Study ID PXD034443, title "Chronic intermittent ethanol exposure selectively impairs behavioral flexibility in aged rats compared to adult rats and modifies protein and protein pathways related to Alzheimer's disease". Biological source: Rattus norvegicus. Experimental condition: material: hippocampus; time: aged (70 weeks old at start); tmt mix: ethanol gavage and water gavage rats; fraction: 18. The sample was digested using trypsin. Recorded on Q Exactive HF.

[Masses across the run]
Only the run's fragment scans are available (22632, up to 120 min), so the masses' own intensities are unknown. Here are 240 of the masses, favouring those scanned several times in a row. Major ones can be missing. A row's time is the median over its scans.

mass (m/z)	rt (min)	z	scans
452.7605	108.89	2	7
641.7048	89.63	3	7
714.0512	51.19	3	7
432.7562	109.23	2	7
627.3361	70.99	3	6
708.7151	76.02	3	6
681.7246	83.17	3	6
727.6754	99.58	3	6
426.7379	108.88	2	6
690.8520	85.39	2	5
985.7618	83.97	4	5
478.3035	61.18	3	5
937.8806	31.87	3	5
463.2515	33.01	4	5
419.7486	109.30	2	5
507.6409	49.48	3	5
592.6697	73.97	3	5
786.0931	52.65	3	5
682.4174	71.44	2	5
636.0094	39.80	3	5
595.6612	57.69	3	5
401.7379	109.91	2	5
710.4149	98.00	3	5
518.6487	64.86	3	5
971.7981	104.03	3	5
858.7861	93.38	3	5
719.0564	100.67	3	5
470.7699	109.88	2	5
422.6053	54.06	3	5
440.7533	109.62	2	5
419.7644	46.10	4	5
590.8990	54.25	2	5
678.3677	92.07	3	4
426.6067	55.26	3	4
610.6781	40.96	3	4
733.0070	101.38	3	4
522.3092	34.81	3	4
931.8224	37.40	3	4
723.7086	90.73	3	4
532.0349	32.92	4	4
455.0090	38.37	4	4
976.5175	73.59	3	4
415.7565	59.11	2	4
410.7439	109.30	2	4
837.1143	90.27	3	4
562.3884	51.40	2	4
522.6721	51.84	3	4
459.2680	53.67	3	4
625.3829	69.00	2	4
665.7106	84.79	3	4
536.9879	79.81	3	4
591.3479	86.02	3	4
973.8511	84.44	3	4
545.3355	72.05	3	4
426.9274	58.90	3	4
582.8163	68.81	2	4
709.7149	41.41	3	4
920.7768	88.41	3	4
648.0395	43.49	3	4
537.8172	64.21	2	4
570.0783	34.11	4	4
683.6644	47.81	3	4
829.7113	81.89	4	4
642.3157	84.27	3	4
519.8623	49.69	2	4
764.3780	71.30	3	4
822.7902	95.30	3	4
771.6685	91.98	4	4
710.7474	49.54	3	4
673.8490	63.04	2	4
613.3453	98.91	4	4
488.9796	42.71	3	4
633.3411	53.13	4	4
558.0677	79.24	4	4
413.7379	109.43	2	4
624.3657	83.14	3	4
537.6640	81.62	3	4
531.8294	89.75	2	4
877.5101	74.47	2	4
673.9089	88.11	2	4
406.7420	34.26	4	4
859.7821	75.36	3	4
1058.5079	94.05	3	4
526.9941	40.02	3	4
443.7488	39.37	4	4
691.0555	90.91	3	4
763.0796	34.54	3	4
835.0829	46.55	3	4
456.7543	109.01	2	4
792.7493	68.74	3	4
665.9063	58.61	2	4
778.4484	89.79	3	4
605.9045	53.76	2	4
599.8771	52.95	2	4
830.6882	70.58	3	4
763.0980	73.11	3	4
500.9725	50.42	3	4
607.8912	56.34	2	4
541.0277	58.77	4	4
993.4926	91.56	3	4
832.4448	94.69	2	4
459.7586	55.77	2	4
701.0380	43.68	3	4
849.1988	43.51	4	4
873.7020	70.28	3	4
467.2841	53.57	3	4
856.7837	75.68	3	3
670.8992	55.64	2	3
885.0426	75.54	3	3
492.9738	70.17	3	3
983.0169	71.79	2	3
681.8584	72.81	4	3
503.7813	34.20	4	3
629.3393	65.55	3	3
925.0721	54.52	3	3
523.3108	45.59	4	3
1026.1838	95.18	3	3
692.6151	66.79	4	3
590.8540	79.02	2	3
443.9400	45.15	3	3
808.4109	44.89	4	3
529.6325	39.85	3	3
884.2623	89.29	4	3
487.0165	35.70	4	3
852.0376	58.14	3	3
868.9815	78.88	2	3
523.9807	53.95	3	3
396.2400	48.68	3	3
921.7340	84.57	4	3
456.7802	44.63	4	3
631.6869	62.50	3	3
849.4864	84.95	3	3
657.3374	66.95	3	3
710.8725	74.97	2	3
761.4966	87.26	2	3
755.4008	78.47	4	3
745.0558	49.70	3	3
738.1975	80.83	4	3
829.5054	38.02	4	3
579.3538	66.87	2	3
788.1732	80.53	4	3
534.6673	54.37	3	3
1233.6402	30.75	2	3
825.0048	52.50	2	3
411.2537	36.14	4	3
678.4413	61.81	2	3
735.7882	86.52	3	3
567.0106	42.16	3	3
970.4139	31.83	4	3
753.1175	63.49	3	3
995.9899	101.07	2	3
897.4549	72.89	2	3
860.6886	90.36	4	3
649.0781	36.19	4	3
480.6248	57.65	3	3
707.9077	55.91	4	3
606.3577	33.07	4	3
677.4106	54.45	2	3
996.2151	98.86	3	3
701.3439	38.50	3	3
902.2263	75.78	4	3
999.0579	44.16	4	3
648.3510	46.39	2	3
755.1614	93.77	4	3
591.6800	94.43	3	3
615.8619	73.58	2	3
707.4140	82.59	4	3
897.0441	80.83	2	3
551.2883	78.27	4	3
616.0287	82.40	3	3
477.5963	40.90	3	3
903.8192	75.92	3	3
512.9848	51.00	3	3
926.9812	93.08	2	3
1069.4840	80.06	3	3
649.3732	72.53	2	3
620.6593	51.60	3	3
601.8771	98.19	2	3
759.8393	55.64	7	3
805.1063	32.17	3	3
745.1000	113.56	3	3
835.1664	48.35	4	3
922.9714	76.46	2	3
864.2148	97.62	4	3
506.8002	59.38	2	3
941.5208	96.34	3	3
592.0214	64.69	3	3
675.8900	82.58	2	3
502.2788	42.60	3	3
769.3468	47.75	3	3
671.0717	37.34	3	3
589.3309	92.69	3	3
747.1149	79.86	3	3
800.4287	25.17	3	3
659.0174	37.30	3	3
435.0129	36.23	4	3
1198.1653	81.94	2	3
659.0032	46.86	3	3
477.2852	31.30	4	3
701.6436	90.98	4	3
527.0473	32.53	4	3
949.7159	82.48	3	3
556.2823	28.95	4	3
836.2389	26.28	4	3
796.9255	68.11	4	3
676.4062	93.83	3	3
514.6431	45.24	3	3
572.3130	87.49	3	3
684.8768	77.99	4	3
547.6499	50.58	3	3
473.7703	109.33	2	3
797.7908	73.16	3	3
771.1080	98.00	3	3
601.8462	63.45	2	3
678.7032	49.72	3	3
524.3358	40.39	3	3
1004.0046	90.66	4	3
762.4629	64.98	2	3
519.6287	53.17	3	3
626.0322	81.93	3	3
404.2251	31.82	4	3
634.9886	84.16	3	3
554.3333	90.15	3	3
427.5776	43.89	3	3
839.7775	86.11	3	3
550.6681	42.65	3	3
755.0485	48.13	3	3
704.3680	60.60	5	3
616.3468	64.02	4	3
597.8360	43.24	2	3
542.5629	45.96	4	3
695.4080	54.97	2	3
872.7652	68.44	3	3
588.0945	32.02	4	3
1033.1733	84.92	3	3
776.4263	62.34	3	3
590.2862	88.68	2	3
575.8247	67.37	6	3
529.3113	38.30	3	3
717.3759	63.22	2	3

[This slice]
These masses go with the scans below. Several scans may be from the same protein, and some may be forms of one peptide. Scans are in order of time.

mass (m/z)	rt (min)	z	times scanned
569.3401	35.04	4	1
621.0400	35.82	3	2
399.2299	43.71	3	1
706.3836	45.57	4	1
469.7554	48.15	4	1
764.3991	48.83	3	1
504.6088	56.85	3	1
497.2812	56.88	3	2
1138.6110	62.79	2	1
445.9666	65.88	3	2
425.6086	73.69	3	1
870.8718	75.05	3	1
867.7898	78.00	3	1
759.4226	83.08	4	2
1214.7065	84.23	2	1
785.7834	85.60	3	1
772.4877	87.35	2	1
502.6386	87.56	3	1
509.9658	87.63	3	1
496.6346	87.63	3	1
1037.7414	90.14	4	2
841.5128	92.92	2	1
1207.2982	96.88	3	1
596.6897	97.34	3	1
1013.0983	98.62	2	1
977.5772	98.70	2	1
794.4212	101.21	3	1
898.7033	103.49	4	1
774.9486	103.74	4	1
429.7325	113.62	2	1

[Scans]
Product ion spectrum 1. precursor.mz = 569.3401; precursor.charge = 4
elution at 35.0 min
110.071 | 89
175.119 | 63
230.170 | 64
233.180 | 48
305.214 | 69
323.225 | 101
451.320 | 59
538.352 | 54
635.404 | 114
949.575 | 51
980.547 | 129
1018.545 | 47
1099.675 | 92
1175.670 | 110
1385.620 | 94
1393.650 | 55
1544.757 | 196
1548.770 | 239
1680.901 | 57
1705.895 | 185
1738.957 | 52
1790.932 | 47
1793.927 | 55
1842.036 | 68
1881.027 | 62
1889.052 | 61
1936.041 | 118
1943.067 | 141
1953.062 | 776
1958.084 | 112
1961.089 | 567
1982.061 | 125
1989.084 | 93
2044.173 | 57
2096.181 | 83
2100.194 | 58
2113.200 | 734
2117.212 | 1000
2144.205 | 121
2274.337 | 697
Putative peptide: (+304.21)-AGFSK(+304.21)PEASRPSK(+304.21)
Posterior probability: 0.90
Also possible: none
Peak annotations:
whole tag 305.214
y1 451.320
y2 538.352
y3 635.404
y6 949.575
b5 1099.675
y8 1175.670
precursor 2274.337

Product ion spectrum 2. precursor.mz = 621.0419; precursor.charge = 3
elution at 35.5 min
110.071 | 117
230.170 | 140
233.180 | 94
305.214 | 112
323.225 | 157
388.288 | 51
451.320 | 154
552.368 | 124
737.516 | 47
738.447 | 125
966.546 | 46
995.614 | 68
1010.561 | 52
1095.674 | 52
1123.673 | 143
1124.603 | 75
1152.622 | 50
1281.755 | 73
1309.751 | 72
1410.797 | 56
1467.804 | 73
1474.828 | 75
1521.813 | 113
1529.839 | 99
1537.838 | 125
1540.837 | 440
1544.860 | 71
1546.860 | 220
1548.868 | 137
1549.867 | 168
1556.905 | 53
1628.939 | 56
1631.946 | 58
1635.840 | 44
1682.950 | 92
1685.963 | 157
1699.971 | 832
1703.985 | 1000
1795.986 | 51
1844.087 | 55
Putative peptide: (+304.21)-K(+304.21)NGSQWTK(+304.21)
Posterior probability: 0.99
Also possible: none
Peak annotations:
whole tag 305.214
y1 451.320
y2 552.368
b1 737.516
y3 738.447
b4 995.614
y6 1010.561
a5 1095.674
b5 1123.673
y7 1124.603
a6 1281.755
b6 1309.751
b7 1410.797

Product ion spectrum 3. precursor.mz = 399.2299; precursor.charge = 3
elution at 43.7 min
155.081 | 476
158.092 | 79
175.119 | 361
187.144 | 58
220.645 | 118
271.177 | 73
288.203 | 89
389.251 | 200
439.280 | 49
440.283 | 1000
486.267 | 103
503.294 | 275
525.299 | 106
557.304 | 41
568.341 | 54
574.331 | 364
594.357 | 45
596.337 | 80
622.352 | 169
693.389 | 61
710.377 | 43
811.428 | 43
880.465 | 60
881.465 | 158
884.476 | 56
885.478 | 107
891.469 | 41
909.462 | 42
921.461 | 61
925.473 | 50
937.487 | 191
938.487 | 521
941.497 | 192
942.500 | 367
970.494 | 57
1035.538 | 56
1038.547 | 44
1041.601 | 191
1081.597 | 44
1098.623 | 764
Putative peptide: (+304.21)-PGYANTLR
Posterior probability: 0.99
Also possible: none
Peak annotations:
y1-NH3 158.092
y1 175.119
y2-NH3 271.177
y2 288.203
y3 389.251
y4-NH3 486.267
y4 503.294
y5-NH3 557.304
y5 574.331
a3 594.357
b3 622.352
b4 693.389

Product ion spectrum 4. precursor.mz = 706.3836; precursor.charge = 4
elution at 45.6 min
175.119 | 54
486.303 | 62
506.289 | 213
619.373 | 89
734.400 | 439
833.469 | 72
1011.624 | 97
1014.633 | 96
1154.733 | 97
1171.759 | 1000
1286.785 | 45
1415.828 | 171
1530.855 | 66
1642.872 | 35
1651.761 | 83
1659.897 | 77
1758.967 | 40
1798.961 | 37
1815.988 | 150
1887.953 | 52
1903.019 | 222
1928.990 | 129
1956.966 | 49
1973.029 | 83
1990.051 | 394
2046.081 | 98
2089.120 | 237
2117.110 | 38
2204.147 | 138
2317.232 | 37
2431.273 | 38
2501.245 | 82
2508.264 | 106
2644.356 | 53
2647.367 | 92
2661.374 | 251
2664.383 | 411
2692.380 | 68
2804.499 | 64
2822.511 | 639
Putative peptide: (+304.21)-SNIDVSSGVEDEDPK(+304.21)RPLTR
Posterior probability: 0.99
Also possible: none
Peak annotations:
y1 175.119
y4 486.303
b2 506.289
b3 619.373
b4 734.400
b5 833.469
y7-NH3 1154.733
y7 1171.759
y8 1286.785
y9 1415.828
y10 1530.855
y11-NH3 1642.872
b13 1651.761
y11 1659.897
y12 1758.967
y13-NH3 1798.961
y13 1815.988
y14 1903.019
y15-NH3 1973.029
y15 1990.051
y16 2089.120
y17 2204.147
y18 2317.232
y19 2431.273
precursor 2822.511

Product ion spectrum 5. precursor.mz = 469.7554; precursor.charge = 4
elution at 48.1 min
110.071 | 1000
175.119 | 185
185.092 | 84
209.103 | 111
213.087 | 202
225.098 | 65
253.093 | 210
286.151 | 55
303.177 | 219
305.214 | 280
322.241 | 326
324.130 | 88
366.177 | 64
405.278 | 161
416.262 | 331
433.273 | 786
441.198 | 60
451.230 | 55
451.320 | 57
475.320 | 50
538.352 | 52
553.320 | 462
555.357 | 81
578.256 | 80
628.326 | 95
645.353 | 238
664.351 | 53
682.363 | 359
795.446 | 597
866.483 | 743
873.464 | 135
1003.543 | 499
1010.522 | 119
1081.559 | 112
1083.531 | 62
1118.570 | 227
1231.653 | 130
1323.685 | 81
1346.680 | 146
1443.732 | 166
Putative peptide: (+304.21)-QPDLDHALEHLQR
Posterior probability: 0.99
Also possible: none
Peak annotations:
Imm-H 110.071
y1 175.119
internal PD-CO 185.092
internal HA 209.103
internal PD 213.087
internal DH-CO 225.098
internal DH 253.093
y2-NH3 286.151
y2 303.177
whole tag 305.214
internal DHA 324.130
internal LDH 366.177
a1 405.278
y3 416.262
b1 433.273
internal PDLD 441.198
internal HALE 451.230
y4 553.320
internal PDLDH 578.256
b3-NH3 628.326
b3 645.353
y5-H2O 664.351
y5 682.363
y6 795.446
y7 866.483
b5 873.464
y8 1003.543
b6 1010.522
b7 1081.559
y9 1118.570
y10 1231.653
b9 1323.685
y11 1346.680
y12 1443.732

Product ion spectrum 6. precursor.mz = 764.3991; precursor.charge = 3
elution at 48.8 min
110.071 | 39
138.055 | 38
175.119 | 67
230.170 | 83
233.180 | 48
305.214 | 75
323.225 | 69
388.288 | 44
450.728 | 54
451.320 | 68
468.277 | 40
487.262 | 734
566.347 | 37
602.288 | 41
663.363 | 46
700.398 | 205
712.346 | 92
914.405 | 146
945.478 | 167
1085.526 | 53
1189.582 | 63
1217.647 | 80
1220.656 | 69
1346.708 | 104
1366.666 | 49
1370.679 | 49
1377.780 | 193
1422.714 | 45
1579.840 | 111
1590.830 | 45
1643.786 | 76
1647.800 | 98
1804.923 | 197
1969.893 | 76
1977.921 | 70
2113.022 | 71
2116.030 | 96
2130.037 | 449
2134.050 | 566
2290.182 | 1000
Putative peptide: (+304.21)-YEDSDK(+304.21)PFVDGPASR
Posterior probability: 0.99
Also possible: none
Peak annotations:
y1 175.119
whole tag 305.214
b1 468.277
y5 487.262
y6 602.288
b3 712.346
b5 914.405
y9 945.478
b6 1346.708
y10 1377.780
y12 1579.840
b8 1590.830
b10 1804.923

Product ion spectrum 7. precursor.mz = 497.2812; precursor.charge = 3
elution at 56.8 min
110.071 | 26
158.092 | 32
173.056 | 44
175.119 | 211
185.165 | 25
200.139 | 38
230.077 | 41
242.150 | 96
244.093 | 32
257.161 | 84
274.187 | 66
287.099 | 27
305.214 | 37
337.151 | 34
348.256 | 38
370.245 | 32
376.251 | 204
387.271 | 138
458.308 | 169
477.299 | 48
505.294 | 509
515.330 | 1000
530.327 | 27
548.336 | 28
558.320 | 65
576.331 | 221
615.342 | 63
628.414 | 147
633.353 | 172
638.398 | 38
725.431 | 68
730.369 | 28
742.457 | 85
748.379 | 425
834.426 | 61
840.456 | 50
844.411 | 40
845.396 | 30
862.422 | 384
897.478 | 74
Putative peptide: (+304.21)-AEAGDNLGALVR
Posterior probability: 0.99
Also possible: none
Peak annotations:
y1-NH3 158.092
internal GD 173.056
y1 175.119
internal DN 230.077
internal LGA 242.150
internal AGD 244.093
y2-NH3 257.161
y2 274.187
internal GDN 287.099
whole tag 305.214
a1 348.256
y3-NH3 370.245
b1 376.251
y3 387.271
y4 458.308
a2 477.299
b2 505.294
y5 515.330
a3 548.336
b3-H2O 558.320
b3 576.331
b4-H2O 615.342
y6 628.414
b4 633.353
y7-NH3 725.431
b5-H2O 730.369
y7 742.457
b5 748.379
a6 834.426
y8-NH3 840.456
b6-H2O 844.411
b6-NH3 845.396
b6 862.422
y9-NH3 897.478

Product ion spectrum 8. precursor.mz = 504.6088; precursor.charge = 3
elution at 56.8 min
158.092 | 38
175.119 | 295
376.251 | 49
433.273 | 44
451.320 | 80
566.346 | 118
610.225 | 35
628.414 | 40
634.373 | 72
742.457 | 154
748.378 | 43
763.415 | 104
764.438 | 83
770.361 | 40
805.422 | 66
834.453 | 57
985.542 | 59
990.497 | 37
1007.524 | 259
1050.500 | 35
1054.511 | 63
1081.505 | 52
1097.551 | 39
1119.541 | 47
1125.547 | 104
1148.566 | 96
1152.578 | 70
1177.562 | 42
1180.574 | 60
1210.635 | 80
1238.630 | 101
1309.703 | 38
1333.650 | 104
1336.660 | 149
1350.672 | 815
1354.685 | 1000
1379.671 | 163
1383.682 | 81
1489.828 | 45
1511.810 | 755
Against scan 7, the neutral mass is about 21.98 Da heavier. Shared peaks include scan 7's b1, y1, y6 and y7. Shifted by that mass: scan 7's b5 to 770.361.
Putative peptide: (+304.21)-AEAGDNLGALVR with a sodium ion in place of a proton (+21.982 Da); the site is not settled
Posterior probability: 0.90
Also possible: none
Peak annotations:
y1-NH3 158.092
y1 175.119
b1 376.251
y6 628.414
y7 742.457
b5 770.361
y10-NH3 990.497
y10 1007.524
b8 1054.511
a9 1097.551
y11-NH3 1119.541
b9 1125.547
a10 1210.635
b10 1238.630
precursor 1511.810

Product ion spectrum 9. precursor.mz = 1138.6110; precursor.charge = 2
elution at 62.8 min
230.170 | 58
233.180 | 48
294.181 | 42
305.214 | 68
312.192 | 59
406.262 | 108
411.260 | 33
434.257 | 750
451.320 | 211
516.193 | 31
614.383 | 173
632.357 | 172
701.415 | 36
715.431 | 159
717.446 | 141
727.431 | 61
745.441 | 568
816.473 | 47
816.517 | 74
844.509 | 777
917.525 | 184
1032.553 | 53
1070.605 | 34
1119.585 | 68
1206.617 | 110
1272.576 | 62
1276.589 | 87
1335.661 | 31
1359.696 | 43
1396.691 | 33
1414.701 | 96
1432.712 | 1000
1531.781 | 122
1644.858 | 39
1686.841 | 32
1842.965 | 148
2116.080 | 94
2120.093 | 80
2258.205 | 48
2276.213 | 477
Putative peptide: (+304.21)-EPTLVPESSDTTTYK(+304.21)
Posterior probability: 0.99
Also possible: none
Peak annotations:
internal PTL-H2O 294.181
whole tag 305.214
internal PTL 312.192
a1 406.262
internal PTLV 411.260
b1 434.257
y1 451.320
internal PESSD 516.193
y2 614.383
b3 632.357
y3 715.431
a4 717.446
b4-H2O 727.431
b4 745.441
y4 816.473
a5 816.517
b5 844.509
y5 917.525
y6 1032.553
b7 1070.605
y7 1119.585
y8 1206.617
y9 1335.661
b10 1359.696
y10-H2O 1414.701
y10 1432.712
y11 1531.781
y12 1644.858
y14 1842.965
precursor 2276.213

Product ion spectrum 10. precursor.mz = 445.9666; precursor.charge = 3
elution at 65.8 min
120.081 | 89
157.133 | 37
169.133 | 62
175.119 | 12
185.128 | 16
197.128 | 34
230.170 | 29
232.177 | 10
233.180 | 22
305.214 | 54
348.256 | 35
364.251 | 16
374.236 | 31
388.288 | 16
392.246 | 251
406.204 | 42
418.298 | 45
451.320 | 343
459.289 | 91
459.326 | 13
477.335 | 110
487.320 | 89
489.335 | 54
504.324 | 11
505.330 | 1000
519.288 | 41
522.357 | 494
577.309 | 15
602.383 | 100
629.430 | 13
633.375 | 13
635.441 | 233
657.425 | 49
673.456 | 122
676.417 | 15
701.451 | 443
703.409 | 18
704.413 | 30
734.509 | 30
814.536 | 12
Putative peptide: (+304.21)-SIPVLAK(+304.21)
Posterior probability: 0.99
Also possible: none
Peak annotations:
internal LA-CO 157.133
internal PV-CO 169.133
internal LA 185.128
internal PV 197.128
whole tag 305.214
a1 364.251
b1 392.246
y1 451.320
a2 477.335
b2-H2O 487.320
b2 505.330
y2 522.357
b3 602.383
y3 635.441
a4 673.456
b4 701.451
y4 734.509
b5 814.536

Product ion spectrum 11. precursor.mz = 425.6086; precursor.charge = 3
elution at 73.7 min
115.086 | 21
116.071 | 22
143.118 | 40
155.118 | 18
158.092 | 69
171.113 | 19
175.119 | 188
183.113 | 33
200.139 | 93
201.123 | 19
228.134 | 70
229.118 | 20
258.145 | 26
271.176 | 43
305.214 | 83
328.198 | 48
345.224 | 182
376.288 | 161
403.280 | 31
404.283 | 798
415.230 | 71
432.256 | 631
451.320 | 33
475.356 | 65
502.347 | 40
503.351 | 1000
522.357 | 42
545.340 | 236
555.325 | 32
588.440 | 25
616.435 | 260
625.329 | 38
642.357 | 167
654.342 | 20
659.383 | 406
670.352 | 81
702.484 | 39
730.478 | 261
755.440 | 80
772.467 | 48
Putative peptide: (+304.21)-VVINISGLR
Posterior probability: 0.99
Also possible: none
Peak annotations:
internal GL-CO 143.118
y1-NH3 158.092
internal GL 171.113
y1 175.119
internal IS-H2O 183.113
internal IN-CO 200.139
internal IS 201.123
internal IN 228.134
internal ISG 258.145
y2-NH3 271.176
whole tag 305.214
y3-NH3 328.198
y3 345.224
a1 376.288
b1 404.283
y4-NH3 415.230
y4 432.256
a2 475.356
b2 503.351
y5 545.340
a3 588.440
b3 616.435
y6-NH3 642.357
y6 659.383
a4 702.484
b4 730.478
y7-NH3 755.440
y7 772.467

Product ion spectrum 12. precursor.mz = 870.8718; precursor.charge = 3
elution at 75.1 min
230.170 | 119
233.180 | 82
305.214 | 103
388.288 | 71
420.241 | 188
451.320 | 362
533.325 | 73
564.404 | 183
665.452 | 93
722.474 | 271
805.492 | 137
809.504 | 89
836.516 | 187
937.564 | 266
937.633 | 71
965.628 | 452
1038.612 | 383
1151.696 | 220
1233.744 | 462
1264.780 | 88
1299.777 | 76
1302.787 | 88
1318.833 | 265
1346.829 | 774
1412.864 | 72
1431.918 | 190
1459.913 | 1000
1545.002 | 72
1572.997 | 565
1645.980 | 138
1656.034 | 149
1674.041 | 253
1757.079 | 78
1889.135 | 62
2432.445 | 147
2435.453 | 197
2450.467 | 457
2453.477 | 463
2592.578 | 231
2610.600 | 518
Putative peptide: (+304.21)-DIK(+304.21)PGNLLLTTNGTLK(+304.21)
Posterior probability: 0.99
Also possible: none
Peak annotations:
whole tag 305.214
b1 420.241
y1 451.320
b2 533.325
y2 564.404
y3 665.452
y4 722.474
y5 836.516
y6 937.564
a3 937.633
b3 965.628
y7 1038.612
y8 1151.696
b6 1233.744
y9 1264.780
a7 1318.833
b7 1346.829
a8 1431.918
b8 1459.913
a9 1545.002
b9 1572.997
y13 1645.980
b10-H2O 1656.034
b10 1674.041
b11-H2O 1757.079
b12 1889.135
precursor 2610.600

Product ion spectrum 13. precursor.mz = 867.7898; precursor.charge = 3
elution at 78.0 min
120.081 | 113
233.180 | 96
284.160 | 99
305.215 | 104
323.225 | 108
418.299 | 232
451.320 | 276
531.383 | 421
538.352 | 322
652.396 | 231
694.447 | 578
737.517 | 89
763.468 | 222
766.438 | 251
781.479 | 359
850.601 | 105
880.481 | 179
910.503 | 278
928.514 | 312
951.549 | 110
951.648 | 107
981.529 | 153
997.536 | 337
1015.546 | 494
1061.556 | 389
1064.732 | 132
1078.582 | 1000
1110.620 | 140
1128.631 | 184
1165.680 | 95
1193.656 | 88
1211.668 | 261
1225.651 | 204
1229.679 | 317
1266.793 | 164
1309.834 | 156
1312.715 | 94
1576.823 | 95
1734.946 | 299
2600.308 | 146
Putative peptide: (+304.21)-LIYSM(+15.99)SLTM(+15.99)FPTNNNSK(+304.21)
Posterior probability: 0.99
Also possible: none
Peak annotations:
Imm-F 120.081
whole tag 305.215
b1 418.299
y1 451.320
b2 531.383
y2 538.352
y3 652.396
b3 694.447
b4-H2O 763.468
y4 766.438
b4 781.479
y5 880.481
b5-H2O 910.503
b5 928.514
b6-CH4SO 951.549
y6 981.529
b6-H2O 997.536
b6 1015.546
y7-NH3 1061.556
y7 1078.582
b7-H2O 1110.620
b7 1128.631
b8-CH4SO 1165.680
b8-H2O 1211.668
y8 1225.651
b8 1229.679
b9-CH4SO 1312.715

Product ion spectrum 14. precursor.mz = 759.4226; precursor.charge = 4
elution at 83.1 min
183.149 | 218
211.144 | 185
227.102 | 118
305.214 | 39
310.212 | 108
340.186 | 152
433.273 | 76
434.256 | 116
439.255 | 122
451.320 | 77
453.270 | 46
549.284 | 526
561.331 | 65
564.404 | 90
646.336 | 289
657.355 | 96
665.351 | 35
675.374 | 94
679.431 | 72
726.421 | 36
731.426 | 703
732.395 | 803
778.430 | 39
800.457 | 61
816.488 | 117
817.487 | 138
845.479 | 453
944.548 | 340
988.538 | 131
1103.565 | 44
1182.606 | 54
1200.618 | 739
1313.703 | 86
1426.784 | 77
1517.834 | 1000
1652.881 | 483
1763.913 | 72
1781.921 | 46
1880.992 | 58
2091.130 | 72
Putative peptide: (+304.21)-QQNGIVPIVEPEILPDGDHDLK(+304.21)
Posterior probability: 0.99
Also possible: none
Peak annotations:
internal PI-CO 183.149
internal PI 211.144
internal EP 227.102
whole tag 305.214
internal IVP 310.212
internal PEI 340.186
b1 433.273
internal PIVE 439.255
y1 451.320
internal PEIL 453.270
b2 561.331
y2 564.404
y9 2+ 657.355
internal PIVEPE 665.351
b3 675.374
y3 679.431
b4 732.395
y4 816.488
a5 817.487
b5 845.479
b6 944.548
y6 988.538
y7 1103.565
y8-H2O 1182.606
y8 1200.618
y9 1313.703
y10 1426.784
precursor 2+ 1517.834
y12 1652.881
y13-H2O 1763.913
y13 1781.921
y14 1880.992
y16 2091.130

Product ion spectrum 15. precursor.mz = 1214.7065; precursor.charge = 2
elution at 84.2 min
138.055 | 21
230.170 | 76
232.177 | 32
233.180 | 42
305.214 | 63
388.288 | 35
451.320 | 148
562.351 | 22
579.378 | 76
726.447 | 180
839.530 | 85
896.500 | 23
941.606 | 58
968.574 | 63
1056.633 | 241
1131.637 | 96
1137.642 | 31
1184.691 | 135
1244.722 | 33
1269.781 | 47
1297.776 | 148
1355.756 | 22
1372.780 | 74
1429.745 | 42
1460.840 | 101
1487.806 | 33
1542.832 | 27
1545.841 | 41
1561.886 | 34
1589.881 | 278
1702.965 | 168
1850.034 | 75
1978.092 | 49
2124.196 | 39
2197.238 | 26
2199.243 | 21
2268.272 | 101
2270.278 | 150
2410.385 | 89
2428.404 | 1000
Putative peptide: (+304.21)-GFK(+304.21)DQIYEIFQK(+304.21)
Posterior probability: 0.99
Also possible: none
Peak annotations:
whole tag 305.214
y1 451.320
y2-NH3 562.351
y2 579.378
y3 726.447
y4 839.530
b3 941.606
y5 968.574
b4 1056.633
y6 1131.637
b5 1184.691
y7 1244.722
a6 1269.781
b6 1297.776
y8-NH3 1355.756
y8 1372.780
b7 1460.840
y9 1487.806
a8 1561.886
b8 1589.881
b9 1702.965
b10 1850.034
b11 1978.092
precursor 2428.404

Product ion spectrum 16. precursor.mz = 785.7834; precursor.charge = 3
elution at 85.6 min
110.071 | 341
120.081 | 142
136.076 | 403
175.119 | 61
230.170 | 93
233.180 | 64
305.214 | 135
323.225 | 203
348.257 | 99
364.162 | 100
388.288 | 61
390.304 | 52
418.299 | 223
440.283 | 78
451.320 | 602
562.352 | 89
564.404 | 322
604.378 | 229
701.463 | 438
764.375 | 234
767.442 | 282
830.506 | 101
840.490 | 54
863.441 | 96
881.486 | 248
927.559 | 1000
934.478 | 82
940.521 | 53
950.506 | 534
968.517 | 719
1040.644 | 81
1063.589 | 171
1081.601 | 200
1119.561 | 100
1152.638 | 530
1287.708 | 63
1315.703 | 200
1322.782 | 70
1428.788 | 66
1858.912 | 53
Putative peptide: (+304.21)-LWYNSIAYIPEHIK(+304.21)
Posterior probability: 0.99
Also possible: none
Peak annotations:
Imm-H 110.071
Imm-Y 136.076
whole tag 305.214
internal PEH 364.162
a1 390.304
b1 418.299
y1 451.320
y2 564.404
b2 604.378
y3 701.463
b3 767.442
y4 830.506
b4 881.486
y5 927.559
a5 940.521
b5-H2O 950.506
b5 968.517
y6 1040.644
b6-H2O 1063.589
b6 1081.601
b7 1152.638
a8 1287.708
b8 1315.703
b9 1428.788

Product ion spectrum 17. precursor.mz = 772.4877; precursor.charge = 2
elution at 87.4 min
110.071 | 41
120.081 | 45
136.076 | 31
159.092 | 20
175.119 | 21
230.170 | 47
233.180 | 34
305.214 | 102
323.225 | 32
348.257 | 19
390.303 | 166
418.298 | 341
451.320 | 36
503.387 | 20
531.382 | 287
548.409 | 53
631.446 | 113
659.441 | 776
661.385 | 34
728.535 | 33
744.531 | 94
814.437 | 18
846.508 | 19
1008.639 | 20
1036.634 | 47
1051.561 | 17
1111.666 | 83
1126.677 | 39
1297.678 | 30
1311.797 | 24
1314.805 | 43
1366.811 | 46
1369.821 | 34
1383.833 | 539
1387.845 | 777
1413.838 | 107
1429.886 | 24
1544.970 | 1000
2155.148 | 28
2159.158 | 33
Putative peptide: (+304.21)-IIQLIEGK(+304.21), carrying a sodium ion in place of a proton (+21.982 Da) at an undetermined site
Posterior probability: 0.90
Also possible: none
Peak annotations:
whole tag 305.214
a1 390.303
b1 418.298
y1 451.320
a2 503.387
b2 531.382
a3 631.446
b3 659.441
a6 1008.639
b6 1036.634
y7 1126.677

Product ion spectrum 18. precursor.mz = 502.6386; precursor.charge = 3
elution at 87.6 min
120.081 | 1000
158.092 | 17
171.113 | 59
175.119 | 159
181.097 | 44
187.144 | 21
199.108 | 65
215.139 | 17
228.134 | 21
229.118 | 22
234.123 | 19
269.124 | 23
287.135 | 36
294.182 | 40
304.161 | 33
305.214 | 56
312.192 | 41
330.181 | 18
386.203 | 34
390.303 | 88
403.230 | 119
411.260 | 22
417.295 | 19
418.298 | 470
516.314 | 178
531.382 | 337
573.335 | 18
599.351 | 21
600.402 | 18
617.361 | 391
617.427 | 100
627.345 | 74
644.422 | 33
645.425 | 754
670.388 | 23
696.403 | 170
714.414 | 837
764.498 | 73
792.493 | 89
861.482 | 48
Putative peptide: (+304.21)-LLNFPTIVER
Posterior probability: 0.99
Also possible: none
Peak annotations:
Imm-F 120.081
y1-NH3 158.092
internal PT-CO 171.113
y1 175.119
internal PT-H2O 181.097
internal TI-CO 187.144
internal PT 199.108
internal TI 215.139
internal LN 228.134
internal VE 229.118
y2-NH3 287.135
internal PTI-H2O 294.182
y2 304.161
whole tag 305.214
internal PTI 312.192
y3-NH3 386.203
a1 390.303
y3 403.230
internal PTIV 411.260
b1 418.298
y4 516.314
b2 531.382
y5-H2O 599.351
y5 617.361
a3 617.427
b3 645.425
y6-H2O 696.403
y6 714.414
a4 764.498
b4 792.493
y7 861.482

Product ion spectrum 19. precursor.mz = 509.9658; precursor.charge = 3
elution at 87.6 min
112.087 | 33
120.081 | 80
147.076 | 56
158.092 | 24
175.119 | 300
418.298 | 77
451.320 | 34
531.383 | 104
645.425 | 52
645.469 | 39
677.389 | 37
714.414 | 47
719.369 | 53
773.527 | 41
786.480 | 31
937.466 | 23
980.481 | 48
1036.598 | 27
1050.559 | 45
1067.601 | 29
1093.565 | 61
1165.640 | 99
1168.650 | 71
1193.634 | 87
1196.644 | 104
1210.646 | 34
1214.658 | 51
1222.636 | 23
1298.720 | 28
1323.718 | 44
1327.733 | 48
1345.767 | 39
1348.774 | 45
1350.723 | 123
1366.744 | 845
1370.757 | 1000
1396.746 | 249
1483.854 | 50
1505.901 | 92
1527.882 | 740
Putative peptide: (+304.21)-LLNFPTIVER + a sodium ion in place of a proton (+21.982 Da) (site open)
Posterior probability: 0.40
Also possible: anything else (prob. 0.60)
Peak annotations:
Imm-R-NH3 112.087
Imm-F 120.081
y1-NH3 158.092
y1 175.119
b1 418.298
b2 531.383
b3 645.425
y6-NH3 719.369
y8-NH3 980.481
y9-NH3 1093.565
precursor 1527.882

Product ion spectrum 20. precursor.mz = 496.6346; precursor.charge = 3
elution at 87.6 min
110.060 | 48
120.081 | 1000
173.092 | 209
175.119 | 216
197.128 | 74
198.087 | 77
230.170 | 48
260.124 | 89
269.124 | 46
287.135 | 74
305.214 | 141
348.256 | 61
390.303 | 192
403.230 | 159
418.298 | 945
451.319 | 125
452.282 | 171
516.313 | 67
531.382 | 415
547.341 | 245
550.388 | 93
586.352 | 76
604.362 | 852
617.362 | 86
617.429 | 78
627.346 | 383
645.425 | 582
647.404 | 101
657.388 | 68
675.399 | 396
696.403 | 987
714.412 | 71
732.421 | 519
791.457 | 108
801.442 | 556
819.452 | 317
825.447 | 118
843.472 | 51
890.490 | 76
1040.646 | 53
Putative peptide: no reliable match

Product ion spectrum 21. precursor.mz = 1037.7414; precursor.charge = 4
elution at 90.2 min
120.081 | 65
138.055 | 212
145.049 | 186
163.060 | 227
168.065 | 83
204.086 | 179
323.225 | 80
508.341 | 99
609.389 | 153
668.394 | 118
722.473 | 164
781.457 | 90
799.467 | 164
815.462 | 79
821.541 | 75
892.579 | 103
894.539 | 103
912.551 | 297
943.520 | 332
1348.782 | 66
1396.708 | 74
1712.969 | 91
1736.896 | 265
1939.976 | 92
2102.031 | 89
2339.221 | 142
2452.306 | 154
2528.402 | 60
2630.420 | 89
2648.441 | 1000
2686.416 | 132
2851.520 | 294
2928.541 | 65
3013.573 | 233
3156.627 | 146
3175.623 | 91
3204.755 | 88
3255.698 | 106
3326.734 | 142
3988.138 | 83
Putative peptide: (+304.21)-FIFSLPPEIIHNPN(+1702.58)FTVR
Posterior probability: 0.90
Also possible: none
Peak annotations:
Imm-F 120.081
oxonium HexNAc fragment 138.055
oxonium HexNAc-2H2O 168.065
oxonium HexNAc 204.086
b4-H2O 781.457
b4 799.467
b5-H2O 894.539
b5 912.551
b9 1348.782
b12 1712.969
Y1 2648.441
Y2 2851.520
Y3 3013.573
Y4 3175.623

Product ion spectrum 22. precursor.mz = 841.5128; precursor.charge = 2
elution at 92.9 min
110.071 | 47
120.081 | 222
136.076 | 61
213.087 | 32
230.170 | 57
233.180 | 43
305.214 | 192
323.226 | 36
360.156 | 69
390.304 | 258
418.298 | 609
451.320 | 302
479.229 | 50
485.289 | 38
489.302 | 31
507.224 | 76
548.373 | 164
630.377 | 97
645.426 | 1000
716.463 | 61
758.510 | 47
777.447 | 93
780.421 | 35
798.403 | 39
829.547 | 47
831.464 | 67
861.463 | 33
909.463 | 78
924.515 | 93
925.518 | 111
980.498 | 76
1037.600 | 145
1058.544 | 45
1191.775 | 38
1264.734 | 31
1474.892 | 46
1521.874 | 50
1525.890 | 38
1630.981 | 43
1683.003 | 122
Putative peptide: (+304.21)-IPDFFIPPK(+304.21)
Posterior probability: 0.99
Also possible: none
Peak annotations:
Imm-F 120.081
internal PD 213.087
whole tag 305.214
internal PDF 360.156
a1 390.304
b1 418.298
y1 451.320
internal PDFF 507.224
y2 548.373
b3 630.377
y3 645.426
y4 758.510
b4 777.447
b5 924.515
b6 1037.600
y8 1264.734

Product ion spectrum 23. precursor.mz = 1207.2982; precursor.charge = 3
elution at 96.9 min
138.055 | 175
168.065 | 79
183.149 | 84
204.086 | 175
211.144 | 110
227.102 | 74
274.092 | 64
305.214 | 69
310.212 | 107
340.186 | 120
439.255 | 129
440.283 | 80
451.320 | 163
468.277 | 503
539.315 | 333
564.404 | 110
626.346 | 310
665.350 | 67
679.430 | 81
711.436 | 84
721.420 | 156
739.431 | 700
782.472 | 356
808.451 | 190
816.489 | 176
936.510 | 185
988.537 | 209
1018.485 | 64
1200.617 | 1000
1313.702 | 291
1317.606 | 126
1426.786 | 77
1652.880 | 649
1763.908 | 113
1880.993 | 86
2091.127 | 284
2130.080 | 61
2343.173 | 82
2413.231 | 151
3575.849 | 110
Against scan 14, this peptide measures about 585.21 Da heavier. Recurring here: scan 14's y4, y6, y8, y9, y10, y12, y14 and y16. Moved by the same mass: that scan's b1 to 1018.485 (b6 here), b4 to 1317.606 (b9 here).
Putative peptide: (+304.21)-YASIC(+47.98)QQNGIVPIVEPEILPDGDHDLK(+304.21)
Posterior probability: 0.90
Also possible: none
Peak annotations:
internal PI-CO 183.149
internal PI 211.144
internal EP 227.102
whole tag 305.214
internal IVP 310.212
internal PEI 340.186
internal PIVE 439.255
a1 440.283
y1 451.320
b1 468.277
b2 539.315
y2 564.404
b3 626.346
internal PIVEPE 665.350
y3 679.430
a4 711.436
b4-H2O 721.420
b4 739.431
y4 816.489
y6 988.537
b6 1018.485
y8 1200.617
y9 1313.702
b9 1317.606
y10 1426.786
y12 1652.880
y13-H2O 1763.908
y14 1880.993
y16 2091.127

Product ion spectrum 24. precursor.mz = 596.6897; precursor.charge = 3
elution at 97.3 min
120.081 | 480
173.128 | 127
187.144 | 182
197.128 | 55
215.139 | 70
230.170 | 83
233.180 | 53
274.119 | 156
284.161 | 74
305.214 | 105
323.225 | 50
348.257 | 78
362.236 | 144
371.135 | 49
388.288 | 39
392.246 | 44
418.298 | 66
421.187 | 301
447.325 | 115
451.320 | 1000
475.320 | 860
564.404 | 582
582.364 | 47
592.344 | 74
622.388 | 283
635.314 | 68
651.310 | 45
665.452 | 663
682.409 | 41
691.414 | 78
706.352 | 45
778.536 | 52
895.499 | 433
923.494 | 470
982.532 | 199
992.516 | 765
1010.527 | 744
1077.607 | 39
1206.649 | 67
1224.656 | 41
Putative peptide: (+304.21)-GIFN(-17.03)GFSITLK(+304.21)
Posterior probability: 0.70
Also possible: anything else (prob. 0.30)
Peak annotations:
Imm-F 120.081
internal IT-CO 187.144
internal IT-H2O 197.128
internal IT 215.139
whole tag 305.214
b1 362.236
a2 447.325
y1 451.320
b2 475.320
y2 564.404
b3 622.388
y3 665.452
y4 778.536
a6 895.499
b6 923.494
a7 982.532
b7-H2O 992.516
b7 1010.527
b9-H2O 1206.649
b9 1224.656

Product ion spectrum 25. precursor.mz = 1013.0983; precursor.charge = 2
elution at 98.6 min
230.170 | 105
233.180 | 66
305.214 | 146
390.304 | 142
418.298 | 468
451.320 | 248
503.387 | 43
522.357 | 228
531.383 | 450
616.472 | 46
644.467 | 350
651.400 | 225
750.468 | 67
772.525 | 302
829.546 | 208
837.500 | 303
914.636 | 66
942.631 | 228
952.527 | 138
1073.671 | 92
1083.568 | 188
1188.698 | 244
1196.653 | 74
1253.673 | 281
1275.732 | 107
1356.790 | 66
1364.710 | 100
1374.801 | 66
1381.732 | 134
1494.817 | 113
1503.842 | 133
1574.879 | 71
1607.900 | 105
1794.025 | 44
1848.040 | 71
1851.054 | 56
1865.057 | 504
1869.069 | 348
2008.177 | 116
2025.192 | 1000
Putative peptide: (+304.21)-LLLQGLMDSVEAK(+304.21)
Posterior probability: 0.99
Also possible: none
Peak annotations:
whole tag 305.214
a1 390.304
b1 418.298
y1 451.320
a2 503.387
y2 522.357
b2 531.383
a3 616.472
b3 644.467
y3 651.400
y4 750.468
b4 772.525
b5 829.546
y5 837.500
a6 914.636
b6 942.631
y6 952.527
b7 1073.671
y7 1083.568
b8 1188.698
y8 1196.653
y9 1253.673
b9 1275.732
b10-H2O 1356.790
y10-NH3 1364.710
b10 1374.801
y10 1381.732
y11 1494.817
b11 1503.842
b12 1574.879
y12 1607.900
precursor 2025.192

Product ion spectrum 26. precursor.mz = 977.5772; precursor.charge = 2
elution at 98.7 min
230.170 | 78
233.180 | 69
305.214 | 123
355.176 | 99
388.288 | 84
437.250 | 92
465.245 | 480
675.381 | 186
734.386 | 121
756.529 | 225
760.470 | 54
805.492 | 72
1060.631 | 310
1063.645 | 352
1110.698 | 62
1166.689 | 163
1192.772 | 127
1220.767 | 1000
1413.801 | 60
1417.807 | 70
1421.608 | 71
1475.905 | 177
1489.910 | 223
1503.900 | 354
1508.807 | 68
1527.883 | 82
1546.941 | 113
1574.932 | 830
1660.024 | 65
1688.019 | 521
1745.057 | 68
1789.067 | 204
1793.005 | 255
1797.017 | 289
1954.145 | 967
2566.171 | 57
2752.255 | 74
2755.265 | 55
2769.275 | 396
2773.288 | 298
Putative peptide: (+304.21)-C(+57.02)PLLK(+304.21)PWALTF
Posterior probability: 0.99
Also possible: none
Peak annotations:
whole tag 305.214
internal PWA 355.176
a1 437.250
b1 465.245
b3 675.381
y6 734.386
internal PLLK(+304.21) 756.529
y7 1166.689
a5 1192.772
b5 1220.767
a7 1475.905
y10 1489.910
b7 1503.900
a8 1546.941
b8 1574.932
a9 1660.024
b9 1688.019
b10 1789.067
precursor 1954.145

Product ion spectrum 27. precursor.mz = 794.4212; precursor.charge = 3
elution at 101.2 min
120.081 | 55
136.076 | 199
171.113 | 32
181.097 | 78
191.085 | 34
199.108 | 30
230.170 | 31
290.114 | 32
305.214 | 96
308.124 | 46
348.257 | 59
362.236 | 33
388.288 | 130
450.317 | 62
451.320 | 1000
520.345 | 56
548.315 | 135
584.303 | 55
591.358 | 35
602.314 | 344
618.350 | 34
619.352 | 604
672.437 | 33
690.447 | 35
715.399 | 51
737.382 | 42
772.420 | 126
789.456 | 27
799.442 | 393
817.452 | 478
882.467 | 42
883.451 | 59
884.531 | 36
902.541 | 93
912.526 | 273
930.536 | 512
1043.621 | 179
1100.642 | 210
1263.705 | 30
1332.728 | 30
Putative peptide: (+304.21)-GWAPTLIGYSMQGLC(+47.98)K(+304.21)
Posterior probability: 0.90
Also possible: none
Peak annotations:
Imm-Y 136.076
internal IG 171.113
internal PT-H2O 181.097
internal PT 199.108
internal GYS-H2O 290.114
whole tag 305.214
internal GYS 308.124
b1 362.236
y1 451.320
b2 548.315
y2-H2O 584.303
a3 591.358
y2 602.314
b3 619.352
y3 715.399
y4 772.420
a5 789.456
b5-H2O 799.442
b5 817.452
y5-NH3 883.451
a6 902.541
b6-H2O 912.526
b6 930.536
b7 1043.621
b8 1100.642
b9 1263.705
b10-H2O 1332.728

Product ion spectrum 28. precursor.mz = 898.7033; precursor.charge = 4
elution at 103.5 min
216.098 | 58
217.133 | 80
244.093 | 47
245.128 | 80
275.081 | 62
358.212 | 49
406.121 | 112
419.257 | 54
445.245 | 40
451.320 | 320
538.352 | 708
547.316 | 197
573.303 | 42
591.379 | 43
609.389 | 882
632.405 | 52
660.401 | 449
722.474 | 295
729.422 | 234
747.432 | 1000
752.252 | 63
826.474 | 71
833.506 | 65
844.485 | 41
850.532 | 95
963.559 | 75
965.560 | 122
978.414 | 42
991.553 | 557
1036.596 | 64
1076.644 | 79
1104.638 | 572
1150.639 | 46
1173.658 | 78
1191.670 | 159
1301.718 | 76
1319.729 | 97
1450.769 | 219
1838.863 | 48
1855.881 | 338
Putative peptide: (+304.21)-NQISPFISQMC(+57.02)NMLGLGDMNADQLASK(+304.21)
Posterior probability: 0.99
Also possible: none
Peak annotations:
internal SQ 216.098
internal PF-CO 217.133
internal DQ 244.093
internal PF 245.128
internal C(+57.02)N 275.081
internal PFI 358.212
internal MC(+57.02)N 406.121
b1 419.257
internal ISPF 445.245
y1 451.320
y2 538.352
b2 547.316
internal PFISQ 573.303
y3-H2O 591.379
y3 609.389
a3 632.405
b3 660.401
y4 722.474
b4-H2O 729.422
b4 747.432
b5-H2O 826.474
y5-NH3 833.506
b5 844.485
y5 850.532
a6 963.559
y6 965.560
b6 991.553
y7 1036.596
a7 1076.644
b7 1104.638
y8 1150.639
b8-H2O 1173.658
b8 1191.670
b9-H2O 1301.718
b9 1319.729
b10 1450.769
b13-NH3 1838.863
b13 1855.881

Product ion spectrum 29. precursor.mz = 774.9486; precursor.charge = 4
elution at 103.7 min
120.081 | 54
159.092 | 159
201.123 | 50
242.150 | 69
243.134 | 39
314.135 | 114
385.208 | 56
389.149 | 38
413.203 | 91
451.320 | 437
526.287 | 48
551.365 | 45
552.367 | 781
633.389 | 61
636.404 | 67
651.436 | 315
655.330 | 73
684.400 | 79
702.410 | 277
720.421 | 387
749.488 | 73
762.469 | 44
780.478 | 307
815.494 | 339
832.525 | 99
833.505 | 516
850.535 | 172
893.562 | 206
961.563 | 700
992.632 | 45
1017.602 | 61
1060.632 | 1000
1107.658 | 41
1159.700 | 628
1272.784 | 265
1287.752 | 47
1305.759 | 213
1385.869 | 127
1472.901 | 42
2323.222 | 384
Putative peptide: (+304.21)-LNTSIQVVLLSATM(+15.99)PTDVLEVTK(+304.21)
Posterior probability: 0.99
Also possible: none
Peak annotations:
internal SI 201.123
internal IQ 242.150
internal LE 243.134
internal PTD 314.135
internal PTDV 413.203
y1 451.320
internal PTDVL 526.287
y2 552.367
b3 633.389
y3 651.436
internal PTDVLE 655.330
b4-H2O 702.410
b4 720.421
y4-H2O 762.469
y4 780.478
b5-H2O 815.494
b5 833.505
y5 893.562
b6 961.563
y6 992.632
b7 1060.632
y7 1107.658
b8 1159.700
b9 1272.784
y9-H2O 1287.752
y9 1305.759
b10 1385.869
b11 1472.901

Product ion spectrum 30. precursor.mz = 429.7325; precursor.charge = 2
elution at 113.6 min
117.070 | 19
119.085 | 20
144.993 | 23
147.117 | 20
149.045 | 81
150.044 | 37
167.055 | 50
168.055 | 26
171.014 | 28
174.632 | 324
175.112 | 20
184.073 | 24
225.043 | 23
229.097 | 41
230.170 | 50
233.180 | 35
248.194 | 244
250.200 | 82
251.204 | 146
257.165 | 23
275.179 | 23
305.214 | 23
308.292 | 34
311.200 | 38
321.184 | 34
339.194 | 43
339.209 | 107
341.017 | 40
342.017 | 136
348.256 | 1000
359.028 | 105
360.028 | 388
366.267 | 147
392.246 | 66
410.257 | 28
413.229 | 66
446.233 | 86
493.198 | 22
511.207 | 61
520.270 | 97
Putative peptide: no reliable match

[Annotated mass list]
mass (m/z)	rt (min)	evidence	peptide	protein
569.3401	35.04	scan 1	(+304.21)-AGFSK(+304.21)PEASRPSK(+304.21)	Ndufv3
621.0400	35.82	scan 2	(+304.21)-K(+304.21)NGSQWTK(+304.21)	Arpc1a
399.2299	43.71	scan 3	(+304.21)-PGYANTLR	Slc25a3
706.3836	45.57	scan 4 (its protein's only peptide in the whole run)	(+304.21)-SNIDVSSGVEDEDPK(+304.21)RPLTR	Pitpnm3 (rests on one peptide)
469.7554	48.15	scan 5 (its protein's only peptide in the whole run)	(+304.21)-QPDLDHALEHLQR	Gfm2 (rests on one peptide)
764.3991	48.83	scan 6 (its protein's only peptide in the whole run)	(+304.21)-YEDSDK(+304.21)PFVDGPASR	Pcf11 (rests on one peptide)
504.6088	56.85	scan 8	(+304.21)-AEAGDNLGALVR, carrying a sodium ion in place of a proton (+21.982 Da) at an undetermined site	Tufm
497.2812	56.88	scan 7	(+304.21)-AEAGDNLGALVR	Tufm
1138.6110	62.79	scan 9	(+304.21)-EPTLVPESSDTTTYK(+304.21)	Ndufv3
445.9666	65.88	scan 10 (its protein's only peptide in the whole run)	(+304.21)-SIPVLAK(+304.21)	Ube2v2 (rests on one peptide)
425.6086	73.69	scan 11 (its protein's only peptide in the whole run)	(+304.21)-VVINISGLR	Kcna1 (or a close relative) (rests on one peptide)
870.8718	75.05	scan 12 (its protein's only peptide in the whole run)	(+304.21)-DIK(+304.21)PGNLLLTTNGTLK(+304.21)	Stk11 (rests on one peptide)
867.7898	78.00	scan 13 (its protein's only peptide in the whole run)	(+304.21)-LIYSM(+15.99)SLTM(+15.99)FPTNNNSK(+304.21)	Mt-nd2 (rests on one peptide)
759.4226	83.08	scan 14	(+304.21)-QQNGIVPIVEPEILPDGDHDLK(+304.21)	Aldoa (or a close relative)
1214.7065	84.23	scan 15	(+304.21)-GFK(+304.21)DQIYEIFQK(+304.21)	Eif4a2
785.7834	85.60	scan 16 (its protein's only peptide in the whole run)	(+304.21)-LWYNSIAYIPEHIK(+304.21)	Lrrc8c (rests on one peptide)
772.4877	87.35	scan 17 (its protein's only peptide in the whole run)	(+304.21)-IIQLIEGK(+304.21), carrying a sodium ion in place of a proton (+21.982 Da) at an undetermined site	Bpnt1 (rests on one peptide)
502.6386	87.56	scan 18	(+304.21)-LLNFPTIVER	Get3
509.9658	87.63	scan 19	(+304.21)-LLNFPTIVER, carrying a sodium ion in place of a proton (+21.982 Da) at an undetermined site (only a guess)	Get3, if the peptide is right
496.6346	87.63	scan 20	unassigned	-
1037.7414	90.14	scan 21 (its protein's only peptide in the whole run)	(+304.21)-FIFSLPPEIIHNPN(+1702.58)FTVR	Cdh11 (rests on one peptide)
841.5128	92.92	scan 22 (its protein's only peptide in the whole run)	(+304.21)-IPDFFIPPK(+304.21)	C2cd4c (rests on one peptide)
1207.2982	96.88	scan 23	(+304.21)-YASIC(+47.98)QQNGIVPIVEPEILPDGDHDLK(+304.21)	Aldoa (or a close relative)
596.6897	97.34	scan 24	(+304.21)-GIFN(-17.03)GFSITLK(+304.21) (uncertain)	Slc25a3, if the peptide is right
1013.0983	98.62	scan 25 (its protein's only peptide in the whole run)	(+304.21)-LLLQGLMDSVEAK(+304.21)	Ecpas (rests on one peptide)
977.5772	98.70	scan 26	(+304.21)-C(+57.02)PLLK(+304.21)PWALTF	Aldoa
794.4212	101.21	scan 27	(+304.21)-GWAPTLIGYSMQGLC(+47.98)K(+304.21)	Slc25a3
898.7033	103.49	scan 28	(+304.21)-NQISPFISQMC(+57.02)NMLGLGDMNADQLASK(+304.21)	Get3
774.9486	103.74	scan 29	(+304.21)-LNTSIQVVLLSATM(+15.99)PTDVLEVTK(+304.21)	Eif4a2
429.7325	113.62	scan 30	unassigned	-

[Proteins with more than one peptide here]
- Scans 1 and 9: 2 peptides of NADH:ubiquinone oxidoreductase subunit V3 (Ndufv3, G3V644). These scans cover residues 173-185 and 408-422 of its 458 residues.
- Scans 3 and 27: 2 peptides of Solute carrier family 25 member 3 (Slc25a3, P16036). These scans cover residues 116-131 and 188-195 of its 356 residues. Scan 24 may belong here too.
- Scans 14, 23 and 26: 3 peptides of Fructose-bisphosphate aldolase A (Aldoa, P05065). These scans cover residues 174-200 and 290-300 of its 364 residues. 2 of the peptides could also come from a close relative.
- Scans 15 and 29: 2 peptides of Eukaryotic initiation factor 4A-II (Eif4a2, Q5RKI1). These scans cover residues 192-226 of its 407 residues.
- Scans 18 and 28: 2 peptides of ATPase Get3 (Get3, G3V9T7). These scans cover residues 176-185 and 195-221 of its 348 residues. Scan 19 may belong here too.